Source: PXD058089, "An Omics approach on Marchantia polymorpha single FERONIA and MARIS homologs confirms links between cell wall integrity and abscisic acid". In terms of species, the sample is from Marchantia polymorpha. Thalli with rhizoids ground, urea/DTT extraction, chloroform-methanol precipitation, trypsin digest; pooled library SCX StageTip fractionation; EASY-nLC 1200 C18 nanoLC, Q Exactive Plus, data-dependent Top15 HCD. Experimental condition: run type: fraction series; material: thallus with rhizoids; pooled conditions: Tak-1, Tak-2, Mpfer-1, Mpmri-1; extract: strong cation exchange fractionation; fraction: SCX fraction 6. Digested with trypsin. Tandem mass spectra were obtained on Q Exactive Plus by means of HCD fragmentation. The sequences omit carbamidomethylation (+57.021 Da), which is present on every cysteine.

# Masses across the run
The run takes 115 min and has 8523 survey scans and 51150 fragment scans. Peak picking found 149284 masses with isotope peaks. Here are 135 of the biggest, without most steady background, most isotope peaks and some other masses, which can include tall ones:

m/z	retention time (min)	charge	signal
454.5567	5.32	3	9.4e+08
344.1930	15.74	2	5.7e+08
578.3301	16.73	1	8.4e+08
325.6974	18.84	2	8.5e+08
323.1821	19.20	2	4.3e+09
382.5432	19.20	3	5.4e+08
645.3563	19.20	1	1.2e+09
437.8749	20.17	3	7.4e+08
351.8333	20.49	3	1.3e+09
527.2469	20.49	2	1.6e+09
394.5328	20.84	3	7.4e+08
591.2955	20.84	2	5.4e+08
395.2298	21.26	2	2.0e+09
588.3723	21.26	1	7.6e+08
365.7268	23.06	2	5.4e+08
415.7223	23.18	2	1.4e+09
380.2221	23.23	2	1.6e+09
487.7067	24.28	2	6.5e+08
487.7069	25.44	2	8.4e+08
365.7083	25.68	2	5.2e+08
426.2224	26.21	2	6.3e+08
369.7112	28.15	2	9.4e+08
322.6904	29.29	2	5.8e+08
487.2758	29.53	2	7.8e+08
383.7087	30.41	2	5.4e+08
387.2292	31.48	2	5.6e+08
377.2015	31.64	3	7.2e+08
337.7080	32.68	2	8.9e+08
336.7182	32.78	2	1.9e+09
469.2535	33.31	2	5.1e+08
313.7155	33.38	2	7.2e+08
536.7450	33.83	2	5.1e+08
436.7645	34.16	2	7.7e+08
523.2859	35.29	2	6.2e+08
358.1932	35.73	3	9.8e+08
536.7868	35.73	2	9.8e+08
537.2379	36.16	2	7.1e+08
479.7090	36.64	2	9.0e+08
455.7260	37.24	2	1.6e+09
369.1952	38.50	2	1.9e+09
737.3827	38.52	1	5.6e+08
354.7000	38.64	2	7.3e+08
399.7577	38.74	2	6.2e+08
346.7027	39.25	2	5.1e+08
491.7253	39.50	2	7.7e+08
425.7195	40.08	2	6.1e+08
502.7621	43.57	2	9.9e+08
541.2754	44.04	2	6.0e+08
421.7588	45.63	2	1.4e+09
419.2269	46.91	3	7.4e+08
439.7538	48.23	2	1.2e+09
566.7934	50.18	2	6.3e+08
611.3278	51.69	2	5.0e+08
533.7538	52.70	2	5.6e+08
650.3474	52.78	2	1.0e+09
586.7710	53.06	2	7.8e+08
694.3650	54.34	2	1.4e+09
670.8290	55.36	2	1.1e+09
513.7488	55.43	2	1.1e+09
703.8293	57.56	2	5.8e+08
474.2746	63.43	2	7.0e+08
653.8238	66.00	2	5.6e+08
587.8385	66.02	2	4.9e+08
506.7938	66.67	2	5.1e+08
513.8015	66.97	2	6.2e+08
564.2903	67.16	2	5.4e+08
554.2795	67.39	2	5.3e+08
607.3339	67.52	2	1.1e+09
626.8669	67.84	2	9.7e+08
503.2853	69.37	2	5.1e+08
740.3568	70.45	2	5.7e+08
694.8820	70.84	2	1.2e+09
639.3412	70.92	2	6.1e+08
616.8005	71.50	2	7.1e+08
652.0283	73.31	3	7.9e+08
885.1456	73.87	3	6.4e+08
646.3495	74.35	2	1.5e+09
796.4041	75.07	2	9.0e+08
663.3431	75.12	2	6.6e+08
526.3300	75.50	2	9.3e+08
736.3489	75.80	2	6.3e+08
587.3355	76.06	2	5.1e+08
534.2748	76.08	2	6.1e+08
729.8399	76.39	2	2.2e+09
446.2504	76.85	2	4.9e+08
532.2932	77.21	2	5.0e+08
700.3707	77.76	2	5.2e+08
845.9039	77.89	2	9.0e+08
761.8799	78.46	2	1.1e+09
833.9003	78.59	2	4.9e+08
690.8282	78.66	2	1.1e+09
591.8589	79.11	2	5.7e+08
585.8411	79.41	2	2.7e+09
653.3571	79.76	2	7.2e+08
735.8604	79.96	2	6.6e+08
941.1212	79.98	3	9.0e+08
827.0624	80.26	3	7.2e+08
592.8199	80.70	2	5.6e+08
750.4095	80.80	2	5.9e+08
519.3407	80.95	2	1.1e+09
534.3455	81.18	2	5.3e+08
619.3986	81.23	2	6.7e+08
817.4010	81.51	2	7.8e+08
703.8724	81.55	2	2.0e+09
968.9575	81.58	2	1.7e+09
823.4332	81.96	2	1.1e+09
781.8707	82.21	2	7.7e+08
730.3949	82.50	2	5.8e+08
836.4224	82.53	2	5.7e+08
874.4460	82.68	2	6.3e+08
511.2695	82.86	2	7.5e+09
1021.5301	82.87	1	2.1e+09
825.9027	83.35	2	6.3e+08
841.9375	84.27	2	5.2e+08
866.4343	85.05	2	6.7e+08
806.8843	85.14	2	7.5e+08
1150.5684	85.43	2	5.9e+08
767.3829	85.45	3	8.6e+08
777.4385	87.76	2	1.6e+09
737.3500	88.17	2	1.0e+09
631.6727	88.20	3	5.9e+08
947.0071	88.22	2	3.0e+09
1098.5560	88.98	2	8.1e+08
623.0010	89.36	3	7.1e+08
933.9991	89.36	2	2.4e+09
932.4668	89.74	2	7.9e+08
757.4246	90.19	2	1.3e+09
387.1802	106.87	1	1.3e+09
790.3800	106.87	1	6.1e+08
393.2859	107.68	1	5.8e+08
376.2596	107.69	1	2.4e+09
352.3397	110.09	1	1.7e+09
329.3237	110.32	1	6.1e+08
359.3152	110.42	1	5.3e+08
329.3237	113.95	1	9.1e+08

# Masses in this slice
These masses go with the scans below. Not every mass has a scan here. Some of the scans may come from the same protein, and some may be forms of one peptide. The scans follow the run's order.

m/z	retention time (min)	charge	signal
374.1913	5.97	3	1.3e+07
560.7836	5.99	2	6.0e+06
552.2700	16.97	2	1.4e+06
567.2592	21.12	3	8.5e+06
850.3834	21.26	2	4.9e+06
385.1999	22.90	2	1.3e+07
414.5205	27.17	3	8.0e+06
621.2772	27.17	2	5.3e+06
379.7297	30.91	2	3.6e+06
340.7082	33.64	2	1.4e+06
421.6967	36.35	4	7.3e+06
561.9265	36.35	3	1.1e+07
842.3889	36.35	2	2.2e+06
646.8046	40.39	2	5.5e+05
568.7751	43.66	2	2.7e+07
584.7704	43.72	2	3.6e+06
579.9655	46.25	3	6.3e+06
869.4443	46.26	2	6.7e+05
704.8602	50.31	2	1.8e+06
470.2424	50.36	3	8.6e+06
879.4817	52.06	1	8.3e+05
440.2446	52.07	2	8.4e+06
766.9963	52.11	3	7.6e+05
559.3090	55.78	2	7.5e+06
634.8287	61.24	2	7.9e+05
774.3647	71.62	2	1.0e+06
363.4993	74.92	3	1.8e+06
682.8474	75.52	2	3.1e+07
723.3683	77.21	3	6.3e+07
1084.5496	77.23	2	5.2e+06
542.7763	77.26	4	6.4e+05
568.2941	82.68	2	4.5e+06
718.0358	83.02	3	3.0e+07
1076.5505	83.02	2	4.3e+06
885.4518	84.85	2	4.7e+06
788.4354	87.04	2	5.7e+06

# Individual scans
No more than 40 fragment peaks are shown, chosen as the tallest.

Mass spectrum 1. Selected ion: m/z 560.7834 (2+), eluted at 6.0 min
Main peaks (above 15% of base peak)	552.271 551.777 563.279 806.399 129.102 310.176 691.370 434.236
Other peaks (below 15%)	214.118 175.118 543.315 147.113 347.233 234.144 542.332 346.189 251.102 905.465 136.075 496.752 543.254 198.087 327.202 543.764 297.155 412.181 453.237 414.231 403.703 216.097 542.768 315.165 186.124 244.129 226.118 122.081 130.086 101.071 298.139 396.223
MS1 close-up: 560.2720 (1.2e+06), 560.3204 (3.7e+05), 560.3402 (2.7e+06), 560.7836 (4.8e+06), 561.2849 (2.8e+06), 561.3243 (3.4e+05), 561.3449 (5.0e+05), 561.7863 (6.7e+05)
Peptide: QSVDKESATR [near certain]
Source protein: SH3 domain-containing protein (AXG93_909s1190, A0A176VEG8)
Peak identities: a(1)+ (101.071), y(1)+ (175.118), b(2)-H2O+ (198.087), b(2)+ (216.097), int. DK (244.129), b(3)-H2O+ (297.155), b(3)-NH3+ (298.139), b(3)+ (315.165), y(6)++ (346.189), y(7)++ (403.703), b(4)-H2O+ (412.181), y(4)+ (434.236), y(8)++ (453.237), y(9)++ (496.752), precursor-H2O++ (551.777), precursor-NH3++ (552.271), y(5)+ (563.279), y(6)+ (691.370), y(7)+ (806.399), y(8)+ (905.465)

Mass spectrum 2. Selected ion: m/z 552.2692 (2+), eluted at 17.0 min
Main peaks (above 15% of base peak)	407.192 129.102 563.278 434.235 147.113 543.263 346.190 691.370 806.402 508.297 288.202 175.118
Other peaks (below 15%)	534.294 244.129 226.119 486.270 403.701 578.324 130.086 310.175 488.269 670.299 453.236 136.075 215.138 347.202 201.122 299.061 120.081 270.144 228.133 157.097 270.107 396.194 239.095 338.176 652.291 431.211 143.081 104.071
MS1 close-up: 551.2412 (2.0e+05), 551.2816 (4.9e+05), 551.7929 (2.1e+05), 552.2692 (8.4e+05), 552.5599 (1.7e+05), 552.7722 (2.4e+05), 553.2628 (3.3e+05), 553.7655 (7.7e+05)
Compared with scan 1, the neutral mass is about 17.03 Da lighter. The peaks in common include that scan's y(1)+, y(4)+, y(5)+, y(6)+, y(6)++, y(7)+, y(7)++ and y(8)++.
Peptide: [Gln->pyro-Glu]-QSVDKESATR [near certain]
Source protein: SH3 domain-containing protein (AXG93_909s1190, A0A176VEG8)
Peak identities: y(1)+ (175.118), a(3)+ (270.144), y(6)++ (346.190), y(3)+ (347.202), y(7)++ (403.701), y(4)+ (434.235), y(8)++ (453.236), precursor-H2O++ (543.263), y(5)+ (563.278), b(6)-H2O+ (652.291), b(6)+ (670.299), y(6)+ (691.370), y(7)+ (806.402)

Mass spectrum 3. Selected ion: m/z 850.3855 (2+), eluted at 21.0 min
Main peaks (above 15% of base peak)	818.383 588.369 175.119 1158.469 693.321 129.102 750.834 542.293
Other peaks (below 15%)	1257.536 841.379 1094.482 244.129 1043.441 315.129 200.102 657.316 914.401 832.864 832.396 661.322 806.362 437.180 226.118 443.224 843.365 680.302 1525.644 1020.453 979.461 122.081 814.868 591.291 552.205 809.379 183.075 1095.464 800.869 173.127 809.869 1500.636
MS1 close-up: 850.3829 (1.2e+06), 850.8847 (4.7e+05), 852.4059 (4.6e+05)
Peptide: AQDKVDEAYKDM[Oxidation]DR [near certain]
Source protein: Alpha-1,4 glucan phosphorylase (AXG93_4145s1050, A0A176WM91)
Peak identities: y(1)+ (175.119), b(2)-NH3+ (183.075), b(2)+ (200.102), int. DK (244.129), b(3)+ (315.129), y(3)+ (437.180), b(4)+ (443.224), b(5)+ (542.293), y(4)+ (552.205), b(6)+ (657.316), y(11)-CH4SO++ (661.322), y(5)+ (680.302), y(11)++ (693.321), y(12)++ (750.834), y(13)++ (814.868), precursor-CH4SO++ (818.383), precursor-H2O++ (841.379), y(6)+ (843.365), y(7)+ (914.401), b(9)+ (1020.453), y(8)+ (1043.441), y(9)+ (1158.469), y(10)+ (1257.536), b(13)+ (1525.644)

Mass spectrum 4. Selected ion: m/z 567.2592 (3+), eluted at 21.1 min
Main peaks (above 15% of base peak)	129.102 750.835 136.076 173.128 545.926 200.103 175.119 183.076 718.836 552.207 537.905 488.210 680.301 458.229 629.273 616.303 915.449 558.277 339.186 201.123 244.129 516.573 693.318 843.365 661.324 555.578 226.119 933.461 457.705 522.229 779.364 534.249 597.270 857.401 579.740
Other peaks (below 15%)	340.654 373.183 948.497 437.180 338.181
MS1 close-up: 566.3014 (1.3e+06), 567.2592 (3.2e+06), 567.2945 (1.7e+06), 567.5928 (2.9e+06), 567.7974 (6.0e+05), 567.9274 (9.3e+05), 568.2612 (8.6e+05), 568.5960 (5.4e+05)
Same neutral mass as scan 3, in a different charge state and at about the same time. Recurring here: scan 3's b(2)+, y(1)+, y(3)+, y(4)+, y(5)+, y(6)+, y(11)++ and y(12)++.
Peptide: AQDKVDEAYKDM[Oxidation]DR [near certain]
Source protein: Alpha-1,4 glucan phosphorylase (AXG93_4145s1050, A0A176WM91)
Peak identities: Imm-Y (136.076), y(1)+ (175.119), b(2)-NH3+ (183.076), b(2)+ (200.103), int. DK (244.129), y(5)++ (340.654), y(3)-CH4SO+ (373.183), y(3)+ (437.180), y(7)++ (457.705), y(4)-CH4SO+ (488.210), y(8)++ (522.229), precursor-CH4SO+++ (545.926), y(4)+ (552.207), y(9)++ (579.740), y(5)-CH4SO+ (616.303), y(10)++ (629.273), y(11)-CH4SO++ (661.324), y(5)+ (680.301), y(11)++ (693.318), y(12)-CH4SO++ (718.836), y(12)++ (750.835), y(6)-CH4SO+ (779.364), y(6)+ (843.365), b(8)+ (857.401)

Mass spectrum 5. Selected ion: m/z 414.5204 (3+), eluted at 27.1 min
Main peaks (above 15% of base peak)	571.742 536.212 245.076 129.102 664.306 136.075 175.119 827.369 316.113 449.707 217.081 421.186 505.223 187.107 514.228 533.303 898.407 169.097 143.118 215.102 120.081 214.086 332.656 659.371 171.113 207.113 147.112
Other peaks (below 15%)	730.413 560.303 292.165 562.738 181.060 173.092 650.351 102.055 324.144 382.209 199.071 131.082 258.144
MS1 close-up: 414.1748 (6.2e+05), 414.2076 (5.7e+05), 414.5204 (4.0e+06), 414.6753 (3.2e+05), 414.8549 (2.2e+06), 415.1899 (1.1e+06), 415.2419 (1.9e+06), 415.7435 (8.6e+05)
Peptide: VDEAYKDMDR [near certain]
Source protein: Alpha-1,4 glucan phosphorylase (AXG93_4145s1050, A0A176WM91)
Peak identities: Imm-E (102.055), Imm-Y (136.075), y(1)+ (175.119), a(2)+ (187.107), b(2)+ (215.102), int. DE-CO (217.081), int. DE (245.076), int. YK (292.165), int. DEA (316.113), y(5)-NH3++ (324.144), y(5)++ (332.656), y(3)+ (421.186), y(7)++ (449.707), y(8)-H2O++ (505.223), y(8)++ (514.228), y(4)+ (536.212), y(9)-H2O++ (562.738), y(9)++ (571.742), y(5)+ (664.306), y(6)+ (827.369), y(7)+ (898.407)

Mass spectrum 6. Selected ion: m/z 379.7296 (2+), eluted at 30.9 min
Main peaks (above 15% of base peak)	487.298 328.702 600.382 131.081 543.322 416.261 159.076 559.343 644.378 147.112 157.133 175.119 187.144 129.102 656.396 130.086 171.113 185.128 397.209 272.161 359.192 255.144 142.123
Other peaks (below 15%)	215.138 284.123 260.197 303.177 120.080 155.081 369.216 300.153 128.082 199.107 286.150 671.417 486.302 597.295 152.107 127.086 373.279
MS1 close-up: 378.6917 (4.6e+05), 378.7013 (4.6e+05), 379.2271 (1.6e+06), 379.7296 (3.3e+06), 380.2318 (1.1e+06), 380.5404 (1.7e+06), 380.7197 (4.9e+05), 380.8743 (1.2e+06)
Peptide: SALALQR [toss-up]; alternatively SAIALQR [toss-up]
Source protein: SH3 domain-containing protein (AXG93_909s1190, A0A176VEG8)
Peak identities for the first candidate: a(2)+ (131.081), int. AL-CO (157.133), b(2)+ (159.076), y(1)+ (175.119), int. AL (185.128), b(3)+ (272.161), y(2)-NH3+ (286.150), y(2)+ (303.177), y(3)+ (416.261), y(4)+ (487.298), y(5)+ (600.382), y(6)+ (671.417)

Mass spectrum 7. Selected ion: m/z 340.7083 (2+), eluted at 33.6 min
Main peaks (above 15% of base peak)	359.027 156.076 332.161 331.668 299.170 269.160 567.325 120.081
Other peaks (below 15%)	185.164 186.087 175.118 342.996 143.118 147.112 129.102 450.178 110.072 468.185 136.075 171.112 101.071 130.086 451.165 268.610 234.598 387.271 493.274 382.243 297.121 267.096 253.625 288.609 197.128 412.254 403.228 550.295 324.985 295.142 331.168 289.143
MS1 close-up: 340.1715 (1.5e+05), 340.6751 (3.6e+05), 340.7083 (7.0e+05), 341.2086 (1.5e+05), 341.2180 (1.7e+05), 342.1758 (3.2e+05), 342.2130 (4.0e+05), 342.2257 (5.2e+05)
Peptide: none found

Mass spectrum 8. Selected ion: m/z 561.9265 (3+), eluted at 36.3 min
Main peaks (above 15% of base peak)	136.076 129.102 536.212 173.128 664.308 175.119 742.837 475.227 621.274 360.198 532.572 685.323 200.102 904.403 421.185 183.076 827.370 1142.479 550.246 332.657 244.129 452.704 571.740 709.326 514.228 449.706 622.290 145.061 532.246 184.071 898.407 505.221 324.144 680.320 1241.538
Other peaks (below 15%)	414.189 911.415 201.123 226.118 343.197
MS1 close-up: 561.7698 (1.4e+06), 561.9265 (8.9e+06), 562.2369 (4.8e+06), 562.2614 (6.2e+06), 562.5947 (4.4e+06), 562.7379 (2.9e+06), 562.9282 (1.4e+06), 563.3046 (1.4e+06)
Relative to scan 4, the neutral mass is about 16.00 Da lighter. Shared peaks include scan 4's b(2)+ and y(1)+. Shifted by that mass, divided by the ion's charge: that scan's y(3)+ to 421.185, y(4)+ to 536.212, y(5)+ to 664.308, y(5)++ to 332.657, y(6)+ to 827.370.
Peptide: AQDKVDEAYKDMDR [near certain]
Source protein: Alpha-1,4 glucan phosphorylase (AXG93_4145s1050, A0A176WM91)
Peak identities: Imm-Y (136.076), y(1)+ (175.119), b(2)-NH3+ (183.076), b(2)+ (200.102), int. DK (244.129), y(5)-NH3++ (324.144), y(5)++ (332.657), int. DKV (343.197), y(6)++ (414.189), y(3)+ (421.185), y(7)++ (449.706), y(8)-H2O++ (505.221), y(8)++ (514.228), y(4)+ (536.212), y(9)++ (571.740), y(10)++ (621.274), y(5)+ (664.308), y(11)++ (685.323), y(12)++ (742.837), y(6)+ (827.370), y(7)+ (898.407), y(9)+ (1142.479), y(10)+ (1241.538)

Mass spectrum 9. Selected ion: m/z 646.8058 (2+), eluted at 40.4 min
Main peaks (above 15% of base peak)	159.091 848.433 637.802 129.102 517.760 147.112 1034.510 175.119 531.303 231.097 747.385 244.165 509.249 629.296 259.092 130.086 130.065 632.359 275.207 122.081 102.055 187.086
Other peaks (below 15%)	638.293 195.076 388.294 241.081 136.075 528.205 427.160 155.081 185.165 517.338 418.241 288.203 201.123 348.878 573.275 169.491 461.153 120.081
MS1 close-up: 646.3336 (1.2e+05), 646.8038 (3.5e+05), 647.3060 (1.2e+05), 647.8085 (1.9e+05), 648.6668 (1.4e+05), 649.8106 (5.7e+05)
Peptide: EEWTDDELKK [near certain]
Source protein: SH3 domain-containing protein (AXG93_909s1190, A0A176VEG8)
Peak identities: a(1)+ (102.055), y(1)-H2O+ (129.102), y(1)-NH3+ (130.086), y(1)+ (147.112), Imm-W (159.091), a(2)+ (231.097), b(2)-H2O+ (241.081), b(2)+ (259.092), y(2)+ (275.207), y(3)+ (388.294), b(3)-H2O+ (427.160), int. TDDE (461.153), y(8)-NH3++ (509.249), y(4)+ (517.338), y(8)++ (517.760), b(4)-H2O+ (528.205), y(9)-H2O++ (573.275), y(5)+ (632.359), precursor-H2O++ (637.802), precursor-NH3++ (638.293), y(6)+ (747.385), y(7)+ (848.433), y(8)+ (1034.510)

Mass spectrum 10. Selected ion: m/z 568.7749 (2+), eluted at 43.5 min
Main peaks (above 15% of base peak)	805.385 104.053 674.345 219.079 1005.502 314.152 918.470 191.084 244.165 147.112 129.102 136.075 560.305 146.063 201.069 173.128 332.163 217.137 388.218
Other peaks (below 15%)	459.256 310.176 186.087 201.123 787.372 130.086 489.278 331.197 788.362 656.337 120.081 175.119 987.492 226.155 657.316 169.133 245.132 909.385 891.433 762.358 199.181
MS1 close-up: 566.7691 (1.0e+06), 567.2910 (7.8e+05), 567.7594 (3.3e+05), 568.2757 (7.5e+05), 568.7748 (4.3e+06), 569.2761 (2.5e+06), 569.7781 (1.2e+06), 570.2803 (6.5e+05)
Peptide: MSIMNTAGSPK [near certain]
Source protein: Alpha-1,4 glucan phosphorylase (AXG93_4145s1050, A0A176WM91)
Peak identities: Imm-M (104.053), y(1)-H2O+ (129.102), y(1)-NH3+ (130.086), y(1)+ (147.112), int. SI-CO (173.128), a(2)+ (191.084), b(2)-H2O+ (201.069), int. SI (201.123), int. IM-CO (217.137), b(2)+ (219.079), y(2)-H2O+ (226.155), y(2)+ (244.165), int. IM (245.132), b(3)-H2O+ (314.152), y(3)+ (331.197), b(3)+ (332.163), y(4)+ (388.218), y(5)+ (459.256), y(6)+ (560.305), y(7)-H2O+ (656.337), y(7)-NH3+ (657.316), y(7)+ (674.345), y(8)-H2O+ (787.372), y(8)-NH3+ (788.362), y(8)+ (805.385), y(9)+ (918.470), y(10)-H2O+ (987.492), y(10)+ (1005.502)

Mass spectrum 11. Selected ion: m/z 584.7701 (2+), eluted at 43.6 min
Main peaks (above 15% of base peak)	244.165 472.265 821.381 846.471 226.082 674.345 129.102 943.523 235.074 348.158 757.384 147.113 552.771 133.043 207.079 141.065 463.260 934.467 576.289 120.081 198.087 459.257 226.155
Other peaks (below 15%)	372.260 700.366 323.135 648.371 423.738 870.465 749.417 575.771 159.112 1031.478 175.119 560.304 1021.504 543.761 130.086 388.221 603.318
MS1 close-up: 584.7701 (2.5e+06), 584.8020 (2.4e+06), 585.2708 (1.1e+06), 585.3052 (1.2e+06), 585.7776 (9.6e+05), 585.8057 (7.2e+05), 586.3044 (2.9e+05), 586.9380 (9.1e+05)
Against scan 10, the neutral mass is about 31.99 Da heavier. The peaks in common include that scan's y(1)+, y(2)+, y(4)+, y(5)+, y(6)+ and y(7)+.
Peptide: M[Oxidation]SIM[Oxidation]NTAGSPK [near certain]
Source protein: Alpha-1,4 glucan phosphorylase (AXG93_4145s1050, A0A176WM91)
Peak identities: y(1)-H2O+ (129.102), y(1)-NH3+ (130.086), y(1)+ (147.113), a(2)+ (207.079), y(2)-H2O+ (226.155), b(2)+ (235.074), y(2)+ (244.165), b(3)+ (348.158), y(4)+ (388.221), y(5)+ (459.257), precursor-CH4SO++ (552.771), y(6)+ (560.304), precursor-H2O++ (575.771), y(7)+ (674.345), y(8)-CH4SO+ (757.384), y(8)+ (821.381), y(9)-CH4SO+ (870.465), y(9)+ (934.467), y(10)+ (1021.504)

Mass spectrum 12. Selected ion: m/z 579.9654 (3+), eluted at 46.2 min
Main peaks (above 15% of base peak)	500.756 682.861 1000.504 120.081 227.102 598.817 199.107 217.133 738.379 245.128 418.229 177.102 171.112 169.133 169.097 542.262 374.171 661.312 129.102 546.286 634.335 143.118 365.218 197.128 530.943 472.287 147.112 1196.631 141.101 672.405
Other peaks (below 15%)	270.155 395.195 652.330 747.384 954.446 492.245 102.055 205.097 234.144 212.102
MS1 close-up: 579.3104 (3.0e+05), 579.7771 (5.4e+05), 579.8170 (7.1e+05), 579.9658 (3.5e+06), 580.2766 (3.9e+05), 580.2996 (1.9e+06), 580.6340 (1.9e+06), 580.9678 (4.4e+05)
Peptide: FPEPAPVPNKDGAPSSK [near certain]
Source protein: SH3 domain-containing protein (AXG93_909s1190, A0A176VEG8)
Peak identities: Imm-E (102.055), Imm-F (120.081), y(1)-H2O+ (129.102), int. PA-CO (141.101), y(1)+ (147.112), int. PA (169.097), int. PV-CO (169.133), int. PV (197.128), int. PE-CO (199.107), int. PN (212.102), a(2)+ (217.133), int. PE (227.102), y(2)+ (234.144), b(2)+ (245.128), int. PAPV (365.218), b(3)+ (374.171), int. PEPA (395.195), y(4)+ (418.229), y(10)-NH3++ (492.245), y(10)++ (500.756), y(16)+++ (530.943), b(5)+ (542.262), y(6)+ (546.286), y(12)++ (598.817), y(13)++ (634.335), y(7)+ (661.312), y(14)++ (682.861), b(7)+ (738.379), y(15)++ (747.384), y(10)+ (1000.504), y(12)+ (1196.631)

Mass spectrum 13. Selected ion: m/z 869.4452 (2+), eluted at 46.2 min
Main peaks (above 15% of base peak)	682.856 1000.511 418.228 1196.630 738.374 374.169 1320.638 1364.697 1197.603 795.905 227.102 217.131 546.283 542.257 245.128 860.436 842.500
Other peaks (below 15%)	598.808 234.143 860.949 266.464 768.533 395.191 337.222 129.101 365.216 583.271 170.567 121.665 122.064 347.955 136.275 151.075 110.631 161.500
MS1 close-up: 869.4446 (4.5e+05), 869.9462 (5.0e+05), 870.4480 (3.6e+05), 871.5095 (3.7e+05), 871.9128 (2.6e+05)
The same neutral mass as scan 12, in a different charge state and at about the same time. The peaks in common include that scan's b(7)+, y(2)+, y(4)+, y(6)+, y(10)+, y(12)+, y(12)++ and y(14)++.
Peptide: FPEPAPVPNKDGAPSSK [near certain]
Source protein: SH3 domain-containing protein (AXG93_909s1190, A0A176VEG8)
Peak identities: y(1)-H2O+ (129.101), a(2)+ (217.131), int. PE (227.102), y(2)+ (234.143), b(2)+ (245.128), int. PAPV (365.216), b(3)+ (374.169), int. PEPA (395.191), y(4)+ (418.228), b(5)+ (542.257), y(6)+ (546.283), y(12)++ (598.808), y(14)++ (682.856), b(7)+ (738.374), y(16)++ (795.905), precursor-H2O++ (860.436), y(10)+ (1000.511), y(12)+ (1196.630), b(13)+ (1320.638), y(14)+ (1364.697)

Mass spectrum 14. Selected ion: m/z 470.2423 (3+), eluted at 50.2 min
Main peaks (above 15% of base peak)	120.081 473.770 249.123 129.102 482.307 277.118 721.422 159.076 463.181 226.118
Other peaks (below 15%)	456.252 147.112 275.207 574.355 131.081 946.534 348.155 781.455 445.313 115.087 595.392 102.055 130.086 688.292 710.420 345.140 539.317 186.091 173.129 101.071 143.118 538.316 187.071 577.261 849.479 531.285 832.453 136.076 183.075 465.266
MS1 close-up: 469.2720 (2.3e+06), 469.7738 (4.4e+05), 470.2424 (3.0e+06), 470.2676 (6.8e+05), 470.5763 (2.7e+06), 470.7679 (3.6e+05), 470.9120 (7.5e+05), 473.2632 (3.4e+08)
Peptide: FEADPQFEAVKK [near certain]
Source protein: Alpha-1,4 glucan phosphorylase (AXG93_4145s1050, A0A176WM91)
Peak identities: Imm-Q (101.071), Imm-E (102.055), Imm-F (120.081), y(1)-H2O+ (129.102), y(1)-NH3+ (130.086), y(1)+ (147.112), int. AD-CO (159.076), int. AD (187.071), int. PQ (226.118), a(2)+ (249.123), y(2)+ (275.207), b(2)+ (277.118), b(3)+ (348.155), y(4)+ (445.313), b(4)+ (463.181), y(8)++ (473.770), y(9)++ (531.285), y(5)+ (574.355), b(6)+ (688.292), y(6)+ (721.422), y(7)-NH3+ (832.453), y(7)+ (849.479), y(8)+ (946.534)

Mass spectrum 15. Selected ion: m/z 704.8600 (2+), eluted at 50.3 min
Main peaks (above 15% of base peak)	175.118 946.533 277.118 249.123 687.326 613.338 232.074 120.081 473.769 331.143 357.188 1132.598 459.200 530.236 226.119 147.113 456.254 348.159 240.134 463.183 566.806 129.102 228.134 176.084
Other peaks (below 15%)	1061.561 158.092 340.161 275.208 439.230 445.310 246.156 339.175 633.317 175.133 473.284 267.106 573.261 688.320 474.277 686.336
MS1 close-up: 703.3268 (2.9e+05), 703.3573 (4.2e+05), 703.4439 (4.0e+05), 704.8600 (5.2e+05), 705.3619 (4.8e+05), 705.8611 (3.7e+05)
Same neutral mass as scan 14, at another charge and at about the same time. Shared peaks include scan 14's b(2)+, b(3)+, b(4)+, y(1)+, y(2)+, y(4)+, y(8)+ and y(8)++.
Peptide: FEADPQFEAVKK [near certain]
Source protein: Alpha-1,4 glucan phosphorylase (AXG93_4145s1050, A0A176WM91)
Peak identities: Imm-F (120.081), y(1)-H2O+ (129.102), y(1)+ (147.113), int. PQ (226.119), a(2)+ (249.123), y(2)+ (275.208), b(2)+ (277.118), b(3)+ (348.159), y(4)+ (445.310), b(4)+ (463.183), y(8)++ (473.769), y(10)++ (566.806), y(8)+ (946.533), y(9)+ (1061.561), y(10)+ (1132.598)

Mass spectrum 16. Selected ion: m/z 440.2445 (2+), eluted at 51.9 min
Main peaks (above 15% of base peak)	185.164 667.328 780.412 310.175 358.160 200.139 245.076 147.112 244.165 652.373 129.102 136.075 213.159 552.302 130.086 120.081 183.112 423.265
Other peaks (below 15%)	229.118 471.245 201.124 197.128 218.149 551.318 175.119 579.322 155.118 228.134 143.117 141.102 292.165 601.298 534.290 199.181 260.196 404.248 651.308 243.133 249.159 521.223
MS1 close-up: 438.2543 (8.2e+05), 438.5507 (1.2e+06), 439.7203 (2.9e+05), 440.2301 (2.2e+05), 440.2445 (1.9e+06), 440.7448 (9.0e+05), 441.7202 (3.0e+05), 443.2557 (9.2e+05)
Peptide: VLDELYK [near certain]
Source protein: SH3 domain-containing protein (AXG93_909s1190, A0A176VEG8)
Peak identities: y(1)-H2O+ (129.102), y(1)-NH3+ (130.086), Imm-Y (136.075), y(1)+ (147.112), a(2)+ (185.164), int. LD-CO (201.124), b(2)+ (213.159), int. LD (229.118), int. EL (243.133), int. DE (245.076), y(2)-H2O+ (292.165), y(2)+ (310.175), int. LDE (358.160), int. LDEL (471.245), int. DELY (521.223), y(4)-H2O+ (534.290), y(4)+ (552.302), y(5)+ (667.328), y(6)+ (780.412)

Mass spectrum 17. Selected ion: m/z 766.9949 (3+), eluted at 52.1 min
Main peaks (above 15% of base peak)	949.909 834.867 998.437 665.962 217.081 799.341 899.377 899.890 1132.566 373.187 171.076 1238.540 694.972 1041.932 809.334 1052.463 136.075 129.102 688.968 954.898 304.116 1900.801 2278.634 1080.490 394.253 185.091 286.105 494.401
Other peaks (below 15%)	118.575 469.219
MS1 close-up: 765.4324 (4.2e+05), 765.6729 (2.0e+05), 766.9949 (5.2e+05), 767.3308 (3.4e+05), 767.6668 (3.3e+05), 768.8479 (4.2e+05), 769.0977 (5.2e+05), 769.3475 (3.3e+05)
Peptide: TDSPTEASSGQWDKEESSMAR [near certain]
Source protein: SH3 domain-containing protein (AXG93_909s1190, A0A176VEG8)
Peak identities: int. SP (185.091), b(2)+ (217.081), b(3)-H2O+ (286.105), b(3)+ (304.116), y(8)++ (469.219), y(18)+++ (665.962), y(19)+++ (694.972), y(14)++ (799.341), y(7)+ (809.334), y(15)++ (834.867), y(16)++ (899.377), y(17)++ (949.909), y(18)++ (998.437), y(9)+ (1052.463), y(10)+ (1238.540)

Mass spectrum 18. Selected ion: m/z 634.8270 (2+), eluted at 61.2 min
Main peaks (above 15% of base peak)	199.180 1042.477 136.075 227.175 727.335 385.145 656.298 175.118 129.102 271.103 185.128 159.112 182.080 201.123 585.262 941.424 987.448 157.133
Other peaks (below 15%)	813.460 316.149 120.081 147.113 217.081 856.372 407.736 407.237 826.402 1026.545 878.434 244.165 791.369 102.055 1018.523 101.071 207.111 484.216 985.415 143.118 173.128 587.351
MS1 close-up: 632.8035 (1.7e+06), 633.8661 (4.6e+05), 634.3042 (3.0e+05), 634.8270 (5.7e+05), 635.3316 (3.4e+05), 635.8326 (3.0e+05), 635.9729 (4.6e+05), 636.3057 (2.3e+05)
Peptide: LITDVAATVNHD [near certain]
Source protein: Alpha-1,4 glucan phosphorylase (AXG93_4145s1050, A0A176WM91)
Peak identities: int. TV-CO (173.128), a(2)+ (199.180), int. TV (201.123), int. TD (217.081), b(2)+ (227.175), y(2)+ (271.103), int. TDV (316.149), y(3)+ (385.145), y(4)+ (484.216), y(5)+ (585.262), y(6)+ (656.298), y(7)+ (727.335), y(8)+ (826.402), y(9)+ (941.424), y(10)+ (1042.477)

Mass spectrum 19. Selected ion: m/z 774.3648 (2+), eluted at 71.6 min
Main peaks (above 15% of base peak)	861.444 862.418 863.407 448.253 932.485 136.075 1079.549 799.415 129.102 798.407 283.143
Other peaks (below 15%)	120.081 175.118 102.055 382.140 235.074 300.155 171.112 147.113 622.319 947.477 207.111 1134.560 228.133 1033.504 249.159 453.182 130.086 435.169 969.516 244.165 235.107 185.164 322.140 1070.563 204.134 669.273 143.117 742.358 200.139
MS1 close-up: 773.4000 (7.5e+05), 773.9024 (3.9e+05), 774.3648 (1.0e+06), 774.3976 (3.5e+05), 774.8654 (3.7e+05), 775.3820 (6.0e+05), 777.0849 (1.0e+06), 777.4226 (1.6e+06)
Peptide: YASM[Oxidation]FAPAASSPFGK [near certain]
Source protein: SH3 domain-containing protein (AXG93_909s1190, A0A176VEG8)
Peak identities: Imm-F (120.081), y(1)-H2O+ (129.102), y(1)-NH3+ (130.086), Imm-Y (136.075), y(1)+ (147.113), y(2)+ (204.134), a(2)+ (207.111), int. SM[Oxidation] (235.074), b(2)+ (235.107), b(3)+ (322.140), int. SM[Oxidation]F (382.140), y(4)+ (448.253), int. ASM[Oxidation]F (453.182), y(6)+ (622.319), b(6)-H2O+ (669.273), y(9)+ (861.444), y(10)+ (932.485), y(11)+ (1079.549)

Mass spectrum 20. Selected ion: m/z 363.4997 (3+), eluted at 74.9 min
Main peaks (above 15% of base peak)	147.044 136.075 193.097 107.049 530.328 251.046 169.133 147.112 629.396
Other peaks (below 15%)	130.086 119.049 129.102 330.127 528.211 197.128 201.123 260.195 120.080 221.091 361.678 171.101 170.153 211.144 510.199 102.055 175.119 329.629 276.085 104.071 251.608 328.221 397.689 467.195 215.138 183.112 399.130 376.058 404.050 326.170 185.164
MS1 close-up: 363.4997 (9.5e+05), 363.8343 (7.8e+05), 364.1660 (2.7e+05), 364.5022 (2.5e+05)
Peptide: none found

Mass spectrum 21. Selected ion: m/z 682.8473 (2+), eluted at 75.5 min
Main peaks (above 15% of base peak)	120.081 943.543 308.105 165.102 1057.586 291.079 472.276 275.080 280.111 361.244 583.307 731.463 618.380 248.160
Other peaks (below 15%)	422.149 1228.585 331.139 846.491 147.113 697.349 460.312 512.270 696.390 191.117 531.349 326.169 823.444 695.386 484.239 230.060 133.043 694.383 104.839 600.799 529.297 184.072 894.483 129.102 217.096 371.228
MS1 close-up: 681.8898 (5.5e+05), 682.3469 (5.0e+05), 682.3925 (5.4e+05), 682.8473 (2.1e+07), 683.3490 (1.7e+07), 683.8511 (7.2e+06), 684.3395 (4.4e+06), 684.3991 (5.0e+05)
Peptide: FCNPDLSAVITK [near certain]
Source protein: Alpha-1,4 glucan phosphorylase (AXG93_4145s1050, A0A176WM91)
Peak identities: Imm-F (120.081), y(1)-H2O+ (129.102), Imm-C(cam) (133.043), y(1)+ (147.113), y(2)+ (248.160), int. CN (275.080), a(2)+ (280.111), b(2)+ (308.105), int. PDL (326.169), y(3)+ (361.244), int. LSAV (371.228), b(3)+ (422.149), y(4)+ (460.312), y(9)++ (472.276), int. PDLSA (484.239), y(10)++ (529.297), y(5)+ (531.349), int. PDLSAV (583.307), y(11)-NH3++ (600.799), y(6)+ (618.380), y(7)+ (731.463), y(8)+ (846.491), y(9)+ (943.543), y(10)+ (1057.586)

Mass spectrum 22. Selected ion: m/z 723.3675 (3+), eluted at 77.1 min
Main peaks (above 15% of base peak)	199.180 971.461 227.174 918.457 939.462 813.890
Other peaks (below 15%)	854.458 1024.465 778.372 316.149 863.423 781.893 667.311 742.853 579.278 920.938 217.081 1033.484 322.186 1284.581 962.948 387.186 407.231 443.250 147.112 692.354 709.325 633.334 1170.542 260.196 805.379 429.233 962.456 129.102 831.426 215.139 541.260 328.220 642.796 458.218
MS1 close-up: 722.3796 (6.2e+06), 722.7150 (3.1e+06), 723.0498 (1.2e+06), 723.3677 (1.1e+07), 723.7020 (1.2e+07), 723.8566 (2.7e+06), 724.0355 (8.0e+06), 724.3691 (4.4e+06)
Against scan 18, the neutral mass is about 899.44 Da heavier. The peaks in common include that scan's b(2)+. Moved by the same mass: scan 18's y(2)+ to 1170.542 (y(10)+ here), y(3)+ to 1284.581 (y(11)+ here).
Peptide: LITDVAATVNHDPEIGDM[Oxidation]LK [near certain]
Source protein: Alpha-1,4 glucan phosphorylase (AXG93_4145s1050, A0A176WM91)
Peak identities: y(1)-H2O+ (129.102), y(1)+ (147.112), a(2)+ (199.180), int. IT (215.139), int. TD (217.081), b(2)+ (227.174), y(2)+ (260.196), int. TDV (316.149), b(3)+ (328.220), int. TDVA (387.186), y(3)+ (407.231), int. ITDV (429.233), b(4)+ (443.250), y(5)+ (579.278), y(11)++ (642.796), y(13)++ (742.853), y(14)++ (778.372), y(15)-CH4SO++ (781.893), y(15)-NH3++ (805.379), y(15)++ (813.890), y(16)-CH4SO++ (831.426), y(8)-CH4SO+ (854.458), y(16)++ (863.423), y(8)+ (918.457), y(17)++ (920.938), y(18)-CH4SO++ (939.462), y(18)-H2O++ (962.456), y(18)-NH3++ (962.948), y(18)++ (971.461), y(9)+ (1033.484), y(10)+ (1170.542), y(11)+ (1284.581)

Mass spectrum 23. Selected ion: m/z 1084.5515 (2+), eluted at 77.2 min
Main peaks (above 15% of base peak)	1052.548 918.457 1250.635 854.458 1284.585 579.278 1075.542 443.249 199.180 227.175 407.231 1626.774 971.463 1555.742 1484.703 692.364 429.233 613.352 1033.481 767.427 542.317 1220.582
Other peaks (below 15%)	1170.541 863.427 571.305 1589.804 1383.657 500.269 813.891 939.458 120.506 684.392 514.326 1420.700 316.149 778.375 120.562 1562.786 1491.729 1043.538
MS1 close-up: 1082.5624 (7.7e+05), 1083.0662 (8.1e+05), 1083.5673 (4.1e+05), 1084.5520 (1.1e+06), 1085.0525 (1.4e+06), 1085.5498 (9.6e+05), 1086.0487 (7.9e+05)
Same neutral mass as scan 22, at another charge and at about the same time. Recurring here: scan 22's y(8)+, y(9)+, y(10)+, y(11)+, y(14)++, y(15)++, y(16)++ and y(18)++.
Peptide: LITDVAATVNHDPEIGDM[Oxidation]LK [near certain]
Source protein: Alpha-1,4 glucan phosphorylase (AXG93_4145s1050, A0A176WM91)
Peak identities: a(2)+ (199.180), b(2)+ (227.175), int. TDV (316.149), y(3)+ (407.231), int. ITDV (429.233), b(4)+ (443.249), a(5)+ (514.326), b(5)+ (542.317), y(5)+ (579.278), b(6)+ (613.352), b(7)+ (684.392), y(6)+ (692.364), b(8)-H2O+ (767.427), y(14)++ (778.375), y(15)++ (813.891), y(8)-CH4SO+ (854.458), y(16)++ (863.427), y(8)+ (918.457), y(18)-CH4SO++ (939.458), y(18)++ (971.463), y(9)+ (1033.481), precursor-CH4SO++ (1052.548), precursor-H2O++ (1075.542), y(10)+ (1170.541), y(11)-CH4SO+ (1220.582), b(12)+ (1250.635), y(11)+ (1284.585), y(12)+ (1383.657), y(13)-CH4SO+ (1420.700), y(13)+ (1484.703), y(14)+ (1555.742), y(15)-CH4SO+ (1562.786), b(15)+ (1589.804), y(15)+ (1626.774)

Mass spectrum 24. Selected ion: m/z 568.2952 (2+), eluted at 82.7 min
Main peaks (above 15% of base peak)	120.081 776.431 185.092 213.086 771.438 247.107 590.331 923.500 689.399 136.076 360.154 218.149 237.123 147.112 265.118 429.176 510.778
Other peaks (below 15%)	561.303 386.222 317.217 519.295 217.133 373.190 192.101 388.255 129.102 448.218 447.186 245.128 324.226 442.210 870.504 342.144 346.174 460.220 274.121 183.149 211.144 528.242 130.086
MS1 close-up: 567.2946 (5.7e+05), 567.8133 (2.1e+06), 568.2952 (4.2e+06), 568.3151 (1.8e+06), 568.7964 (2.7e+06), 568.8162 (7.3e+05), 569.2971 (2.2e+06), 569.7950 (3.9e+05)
Peptide: DPFSVAMAVAK [near certain]
Source protein: SH3 domain-containing protein (AXG93_909s1190, A0A176VEG8)
Peak identities: Imm-F (120.081), y(1)-H2O+ (129.102), y(1)-NH3+ (130.086), y(1)+ (147.112), a(2)+ (185.092), b(2)+ (213.086), int. PF-CO (217.133), y(2)+ (218.149), int. PF (245.128), int. AMA (274.121), y(3)+ (317.217), b(3)-H2O+ (342.144), b(3)+ (360.154), int. VAMA (373.190), y(4)+ (388.255), b(4)-H2O+ (429.176), b(4)+ (447.186), y(10)++ (510.778), y(5)+ (519.295), b(5)-H2O+ (528.242), y(6)+ (590.331), y(7)+ (689.399), y(8)+ (776.431), y(9)+ (923.500)

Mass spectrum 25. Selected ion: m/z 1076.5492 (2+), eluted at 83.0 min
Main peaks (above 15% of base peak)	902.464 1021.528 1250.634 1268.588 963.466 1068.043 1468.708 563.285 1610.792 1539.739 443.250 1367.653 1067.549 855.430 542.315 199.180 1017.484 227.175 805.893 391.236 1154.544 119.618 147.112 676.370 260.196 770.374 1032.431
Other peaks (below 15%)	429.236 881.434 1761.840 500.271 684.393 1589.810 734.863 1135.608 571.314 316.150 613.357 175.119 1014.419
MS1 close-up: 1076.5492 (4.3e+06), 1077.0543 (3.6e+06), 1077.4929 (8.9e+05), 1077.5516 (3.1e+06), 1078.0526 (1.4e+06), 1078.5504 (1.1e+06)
Relative to scan 22, the neutral mass is about 16.00 Da lighter. Shared peaks include scan 22's b(2)+, b(4)+, y(1)+ and y(2)+. Shifted by that mass: that scan's y(3)+ to 391.236, y(5)+ to 563.285, y(8)+ to 902.464, y(9)+ to 1017.484, y(10)+ to 1154.544.
Peptide: LITDVAATVNHDPEIGDMLK [near certain]
Source protein: Alpha-1,4 glucan phosphorylase (AXG93_4145s1050, A0A176WM91)
Peak identities: y(1)+ (147.112), a(2)+ (199.180), b(2)+ (227.175), y(2)+ (260.196), int. TDV (316.150), y(3)+ (391.236), int. ITDV (429.236), b(4)+ (443.250), b(5)+ (542.315), y(5)+ (563.285), b(6)+ (613.357), y(6)+ (676.370), b(7)+ (684.393), y(13)++ (734.863), y(14)++ (770.374), y(15)++ (805.893), y(16)++ (855.430), b(17)++ (881.434), y(8)+ (902.464), y(18)++ (963.466), y(9)+ (1017.484), precursor-H2O++ (1067.549), precursor-NH3++ (1068.043), b(11)+ (1135.608), y(10)+ (1154.544), b(12)+ (1250.634), y(11)+ (1268.588), y(12)+ (1367.653), y(13)+ (1468.708), y(14)+ (1539.739), b(15)+ (1589.810), y(15)+ (1610.792), b(17)+ (1761.840)

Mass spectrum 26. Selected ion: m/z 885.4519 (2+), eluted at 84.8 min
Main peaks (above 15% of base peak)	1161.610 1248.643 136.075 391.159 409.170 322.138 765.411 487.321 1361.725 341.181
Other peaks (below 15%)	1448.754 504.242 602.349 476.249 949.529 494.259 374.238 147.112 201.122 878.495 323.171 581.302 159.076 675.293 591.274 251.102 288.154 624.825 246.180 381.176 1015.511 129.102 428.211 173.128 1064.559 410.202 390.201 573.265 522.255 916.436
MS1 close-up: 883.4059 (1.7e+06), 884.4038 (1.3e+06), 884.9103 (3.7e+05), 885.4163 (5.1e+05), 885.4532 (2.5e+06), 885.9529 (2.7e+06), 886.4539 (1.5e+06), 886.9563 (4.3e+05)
Peptide: TGYSISPDALYDIQVK [near certain]
Source protein: Alpha-1,4 glucan phosphorylase (AXG93_4145s1050, A0A176WM91)
Peak identities: y(1)-H2O+ (129.102), Imm-Y (136.075), y(1)+ (147.112), b(2)+ (159.076), int. SI-CO (173.128), int. SI (201.122), y(2)+ (246.180), int. YS (251.102), int. SIS (288.154), b(3)+ (322.138), y(3)+ (374.238), a(4)+ (381.176), b(4)-H2O+ (391.159), b(4)+ (409.170), y(4)+ (487.321), a(5)+ (494.259), b(5)-H2O+ (504.242), b(5)+ (522.255), b(6)-H2O+ (591.274), y(5)+ (602.349), y(11)++ (624.825), int. PDALYD (675.293), y(6)+ (765.411), y(7)+ (878.495), y(8)+ (949.529), y(9)+ (1064.559), y(10)+ (1161.610), y(11)+ (1248.643), y(12)+ (1361.725), y(13)+ (1448.754)

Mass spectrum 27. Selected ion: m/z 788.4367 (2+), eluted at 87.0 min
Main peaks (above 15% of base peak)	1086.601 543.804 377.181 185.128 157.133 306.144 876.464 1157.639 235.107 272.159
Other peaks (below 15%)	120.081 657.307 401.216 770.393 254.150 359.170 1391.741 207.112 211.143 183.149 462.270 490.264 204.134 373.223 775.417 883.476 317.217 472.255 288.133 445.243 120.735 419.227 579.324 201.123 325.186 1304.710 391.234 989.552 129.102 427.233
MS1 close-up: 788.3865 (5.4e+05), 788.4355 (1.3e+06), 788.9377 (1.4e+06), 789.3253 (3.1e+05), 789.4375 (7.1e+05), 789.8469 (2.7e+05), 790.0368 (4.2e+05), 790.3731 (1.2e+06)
Peptide: ALSFAPITSEEILGK [near certain]
Source protein: SH3 domain-containing protein (AXG93_909s1190, A0A176VEG8)
Peak identities: Imm-F (120.081), y(1)-H2O+ (129.102), a(2)+ (157.133), int. PI-CO (183.149), b(2)+ (185.128), int. LS (201.123), y(2)+ (204.134), int. SF-CO (207.112), int. PI (211.143), int. SF (235.107), b(3)-H2O+ (254.150), b(3)+ (272.159), int. SFA-H2O (288.133), int. SFA (306.144), y(3)+ (317.217), a(4)+ (391.234), b(4)-H2O+ (401.216), b(4)+ (419.227), a(5)+ (462.270), b(5)-H2O+ (472.255), b(5)+ (490.264), y(10)++ (543.804), y(11)++ (579.324), int. PITSEE (657.307), y(7)+ (775.417), y(8)+ (876.464), y(9)+ (989.552), y(10)+ (1086.601), y(11)+ (1157.639), y(12)+ (1304.710), y(13)+ (1391.741)

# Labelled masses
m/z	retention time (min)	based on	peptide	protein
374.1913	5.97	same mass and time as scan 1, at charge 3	QSVDKESATR	SH3 domain-containing protein (A0A176VEG8)
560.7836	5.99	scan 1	QSVDKESATR	SH3 domain-containing protein (A0A176VEG8)
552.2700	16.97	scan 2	[Gln->pyro-Glu]-QSVDKESATR	SH3 domain-containing protein (A0A176VEG8)
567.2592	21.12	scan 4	AQDKVDEAYKDM[Oxidation]DR	Alpha-1,4 glucan phosphorylase (A0A176WM91)
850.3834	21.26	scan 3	AQDKVDEAYKDM[Oxidation]DR	Alpha-1,4 glucan phosphorylase (A0A176WM91)
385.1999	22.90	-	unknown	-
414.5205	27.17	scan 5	VDEAYKDMDR	Alpha-1,4 glucan phosphorylase (A0A176WM91)
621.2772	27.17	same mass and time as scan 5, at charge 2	VDEAYKDMDR	Alpha-1,4 glucan phosphorylase (A0A176WM91)
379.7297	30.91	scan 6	SALALQR (I or L uncertain)	SH3 domain-containing protein (A0A176VEG8)
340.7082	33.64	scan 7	unknown	-
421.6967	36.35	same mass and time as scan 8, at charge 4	AQDKVDEAYKDMDR	Alpha-1,4 glucan phosphorylase (A0A176WM91)
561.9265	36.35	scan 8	AQDKVDEAYKDMDR	Alpha-1,4 glucan phosphorylase (A0A176WM91)
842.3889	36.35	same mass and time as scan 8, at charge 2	AQDKVDEAYKDMDR	Alpha-1,4 glucan phosphorylase (A0A176WM91)
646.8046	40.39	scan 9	EEWTDDELKK	SH3 domain-containing protein (A0A176VEG8)
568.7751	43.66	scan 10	MSIMNTAGSPK	Alpha-1,4 glucan phosphorylase (A0A176WM91)
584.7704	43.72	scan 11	M[Oxidation]SIM[Oxidation]NTAGSPK	Alpha-1,4 glucan phosphorylase (A0A176WM91)
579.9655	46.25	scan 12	FPEPAPVPNKDGAPSSK	SH3 domain-containing protein (A0A176VEG8)
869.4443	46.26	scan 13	FPEPAPVPNKDGAPSSK	SH3 domain-containing protein (A0A176VEG8)
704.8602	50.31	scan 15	FEADPQFEAVKK	Alpha-1,4 glucan phosphorylase (A0A176WM91)
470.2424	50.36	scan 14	FEADPQFEAVKK	Alpha-1,4 glucan phosphorylase (A0A176WM91)
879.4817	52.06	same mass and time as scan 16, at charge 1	VLDELYK	SH3 domain-containing protein (A0A176VEG8)
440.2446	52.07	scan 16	VLDELYK	SH3 domain-containing protein (A0A176VEG8)
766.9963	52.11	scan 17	TDSPTEASSGQWDKEESSMAR	SH3 domain-containing protein (A0A176VEG8)
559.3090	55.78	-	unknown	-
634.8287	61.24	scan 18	LITDVAATVNHD	Alpha-1,4 glucan phosphorylase (A0A176WM91)
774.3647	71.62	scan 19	YASM[Oxidation]FAPAASSPFGK	SH3 domain-containing protein (A0A176VEG8)
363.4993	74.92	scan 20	unknown	-
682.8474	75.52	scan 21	FCNPDLSAVITK	Alpha-1,4 glucan phosphorylase (A0A176WM91)
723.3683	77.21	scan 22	LITDVAATVNHDPEIGDM[Oxidation]LK	Alpha-1,4 glucan phosphorylase (A0A176WM91)
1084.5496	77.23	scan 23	LITDVAATVNHDPEIGDM[Oxidation]LK	Alpha-1,4 glucan phosphorylase (A0A176WM91)
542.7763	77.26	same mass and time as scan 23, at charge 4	LITDVAATVNHDPEIGDM[Oxidation]LK	Alpha-1,4 glucan phosphorylase (A0A176WM91)
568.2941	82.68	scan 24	DPFSVAMAVAK	SH3 domain-containing protein (A0A176VEG8)
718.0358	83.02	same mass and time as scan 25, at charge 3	LITDVAATVNHDPEIGDMLK	Alpha-1,4 glucan phosphorylase (A0A176WM91)
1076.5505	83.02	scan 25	LITDVAATVNHDPEIGDMLK	Alpha-1,4 glucan phosphorylase (A0A176WM91)
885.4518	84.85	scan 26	TGYSISPDALYDIQVK	Alpha-1,4 glucan phosphorylase (A0A176WM91)
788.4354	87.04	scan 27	ALSFAPITSEEILGK	SH3 domain-containing protein (A0A176VEG8)

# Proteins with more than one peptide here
- Scans 1, 2, 6, 9, 12, 13, 16, 17, 19, 24 and 27: 9 peptides of SH3 domain-containing protein (AXG93_909s1190, A0A176VEG8). These scans cover residues 213-227, 255-264, 317-327, 423-439, 711-717, 853-859, 876-885, 1074-1088 and 1112-1132 of its 1214 residues.
- Scans 3, 4, 5, 8, 10, 11, 14, 15, 18, 21, 22, 23, 25 and 26: 8 peptides of Alpha-1,4 glucan phosphorylase (AXG93_4145s1050, A0A176WM91). These scans cover residues 603-614, 663-678, 736-755, 844-855, 898-911 and 915-925 of its 948 residues.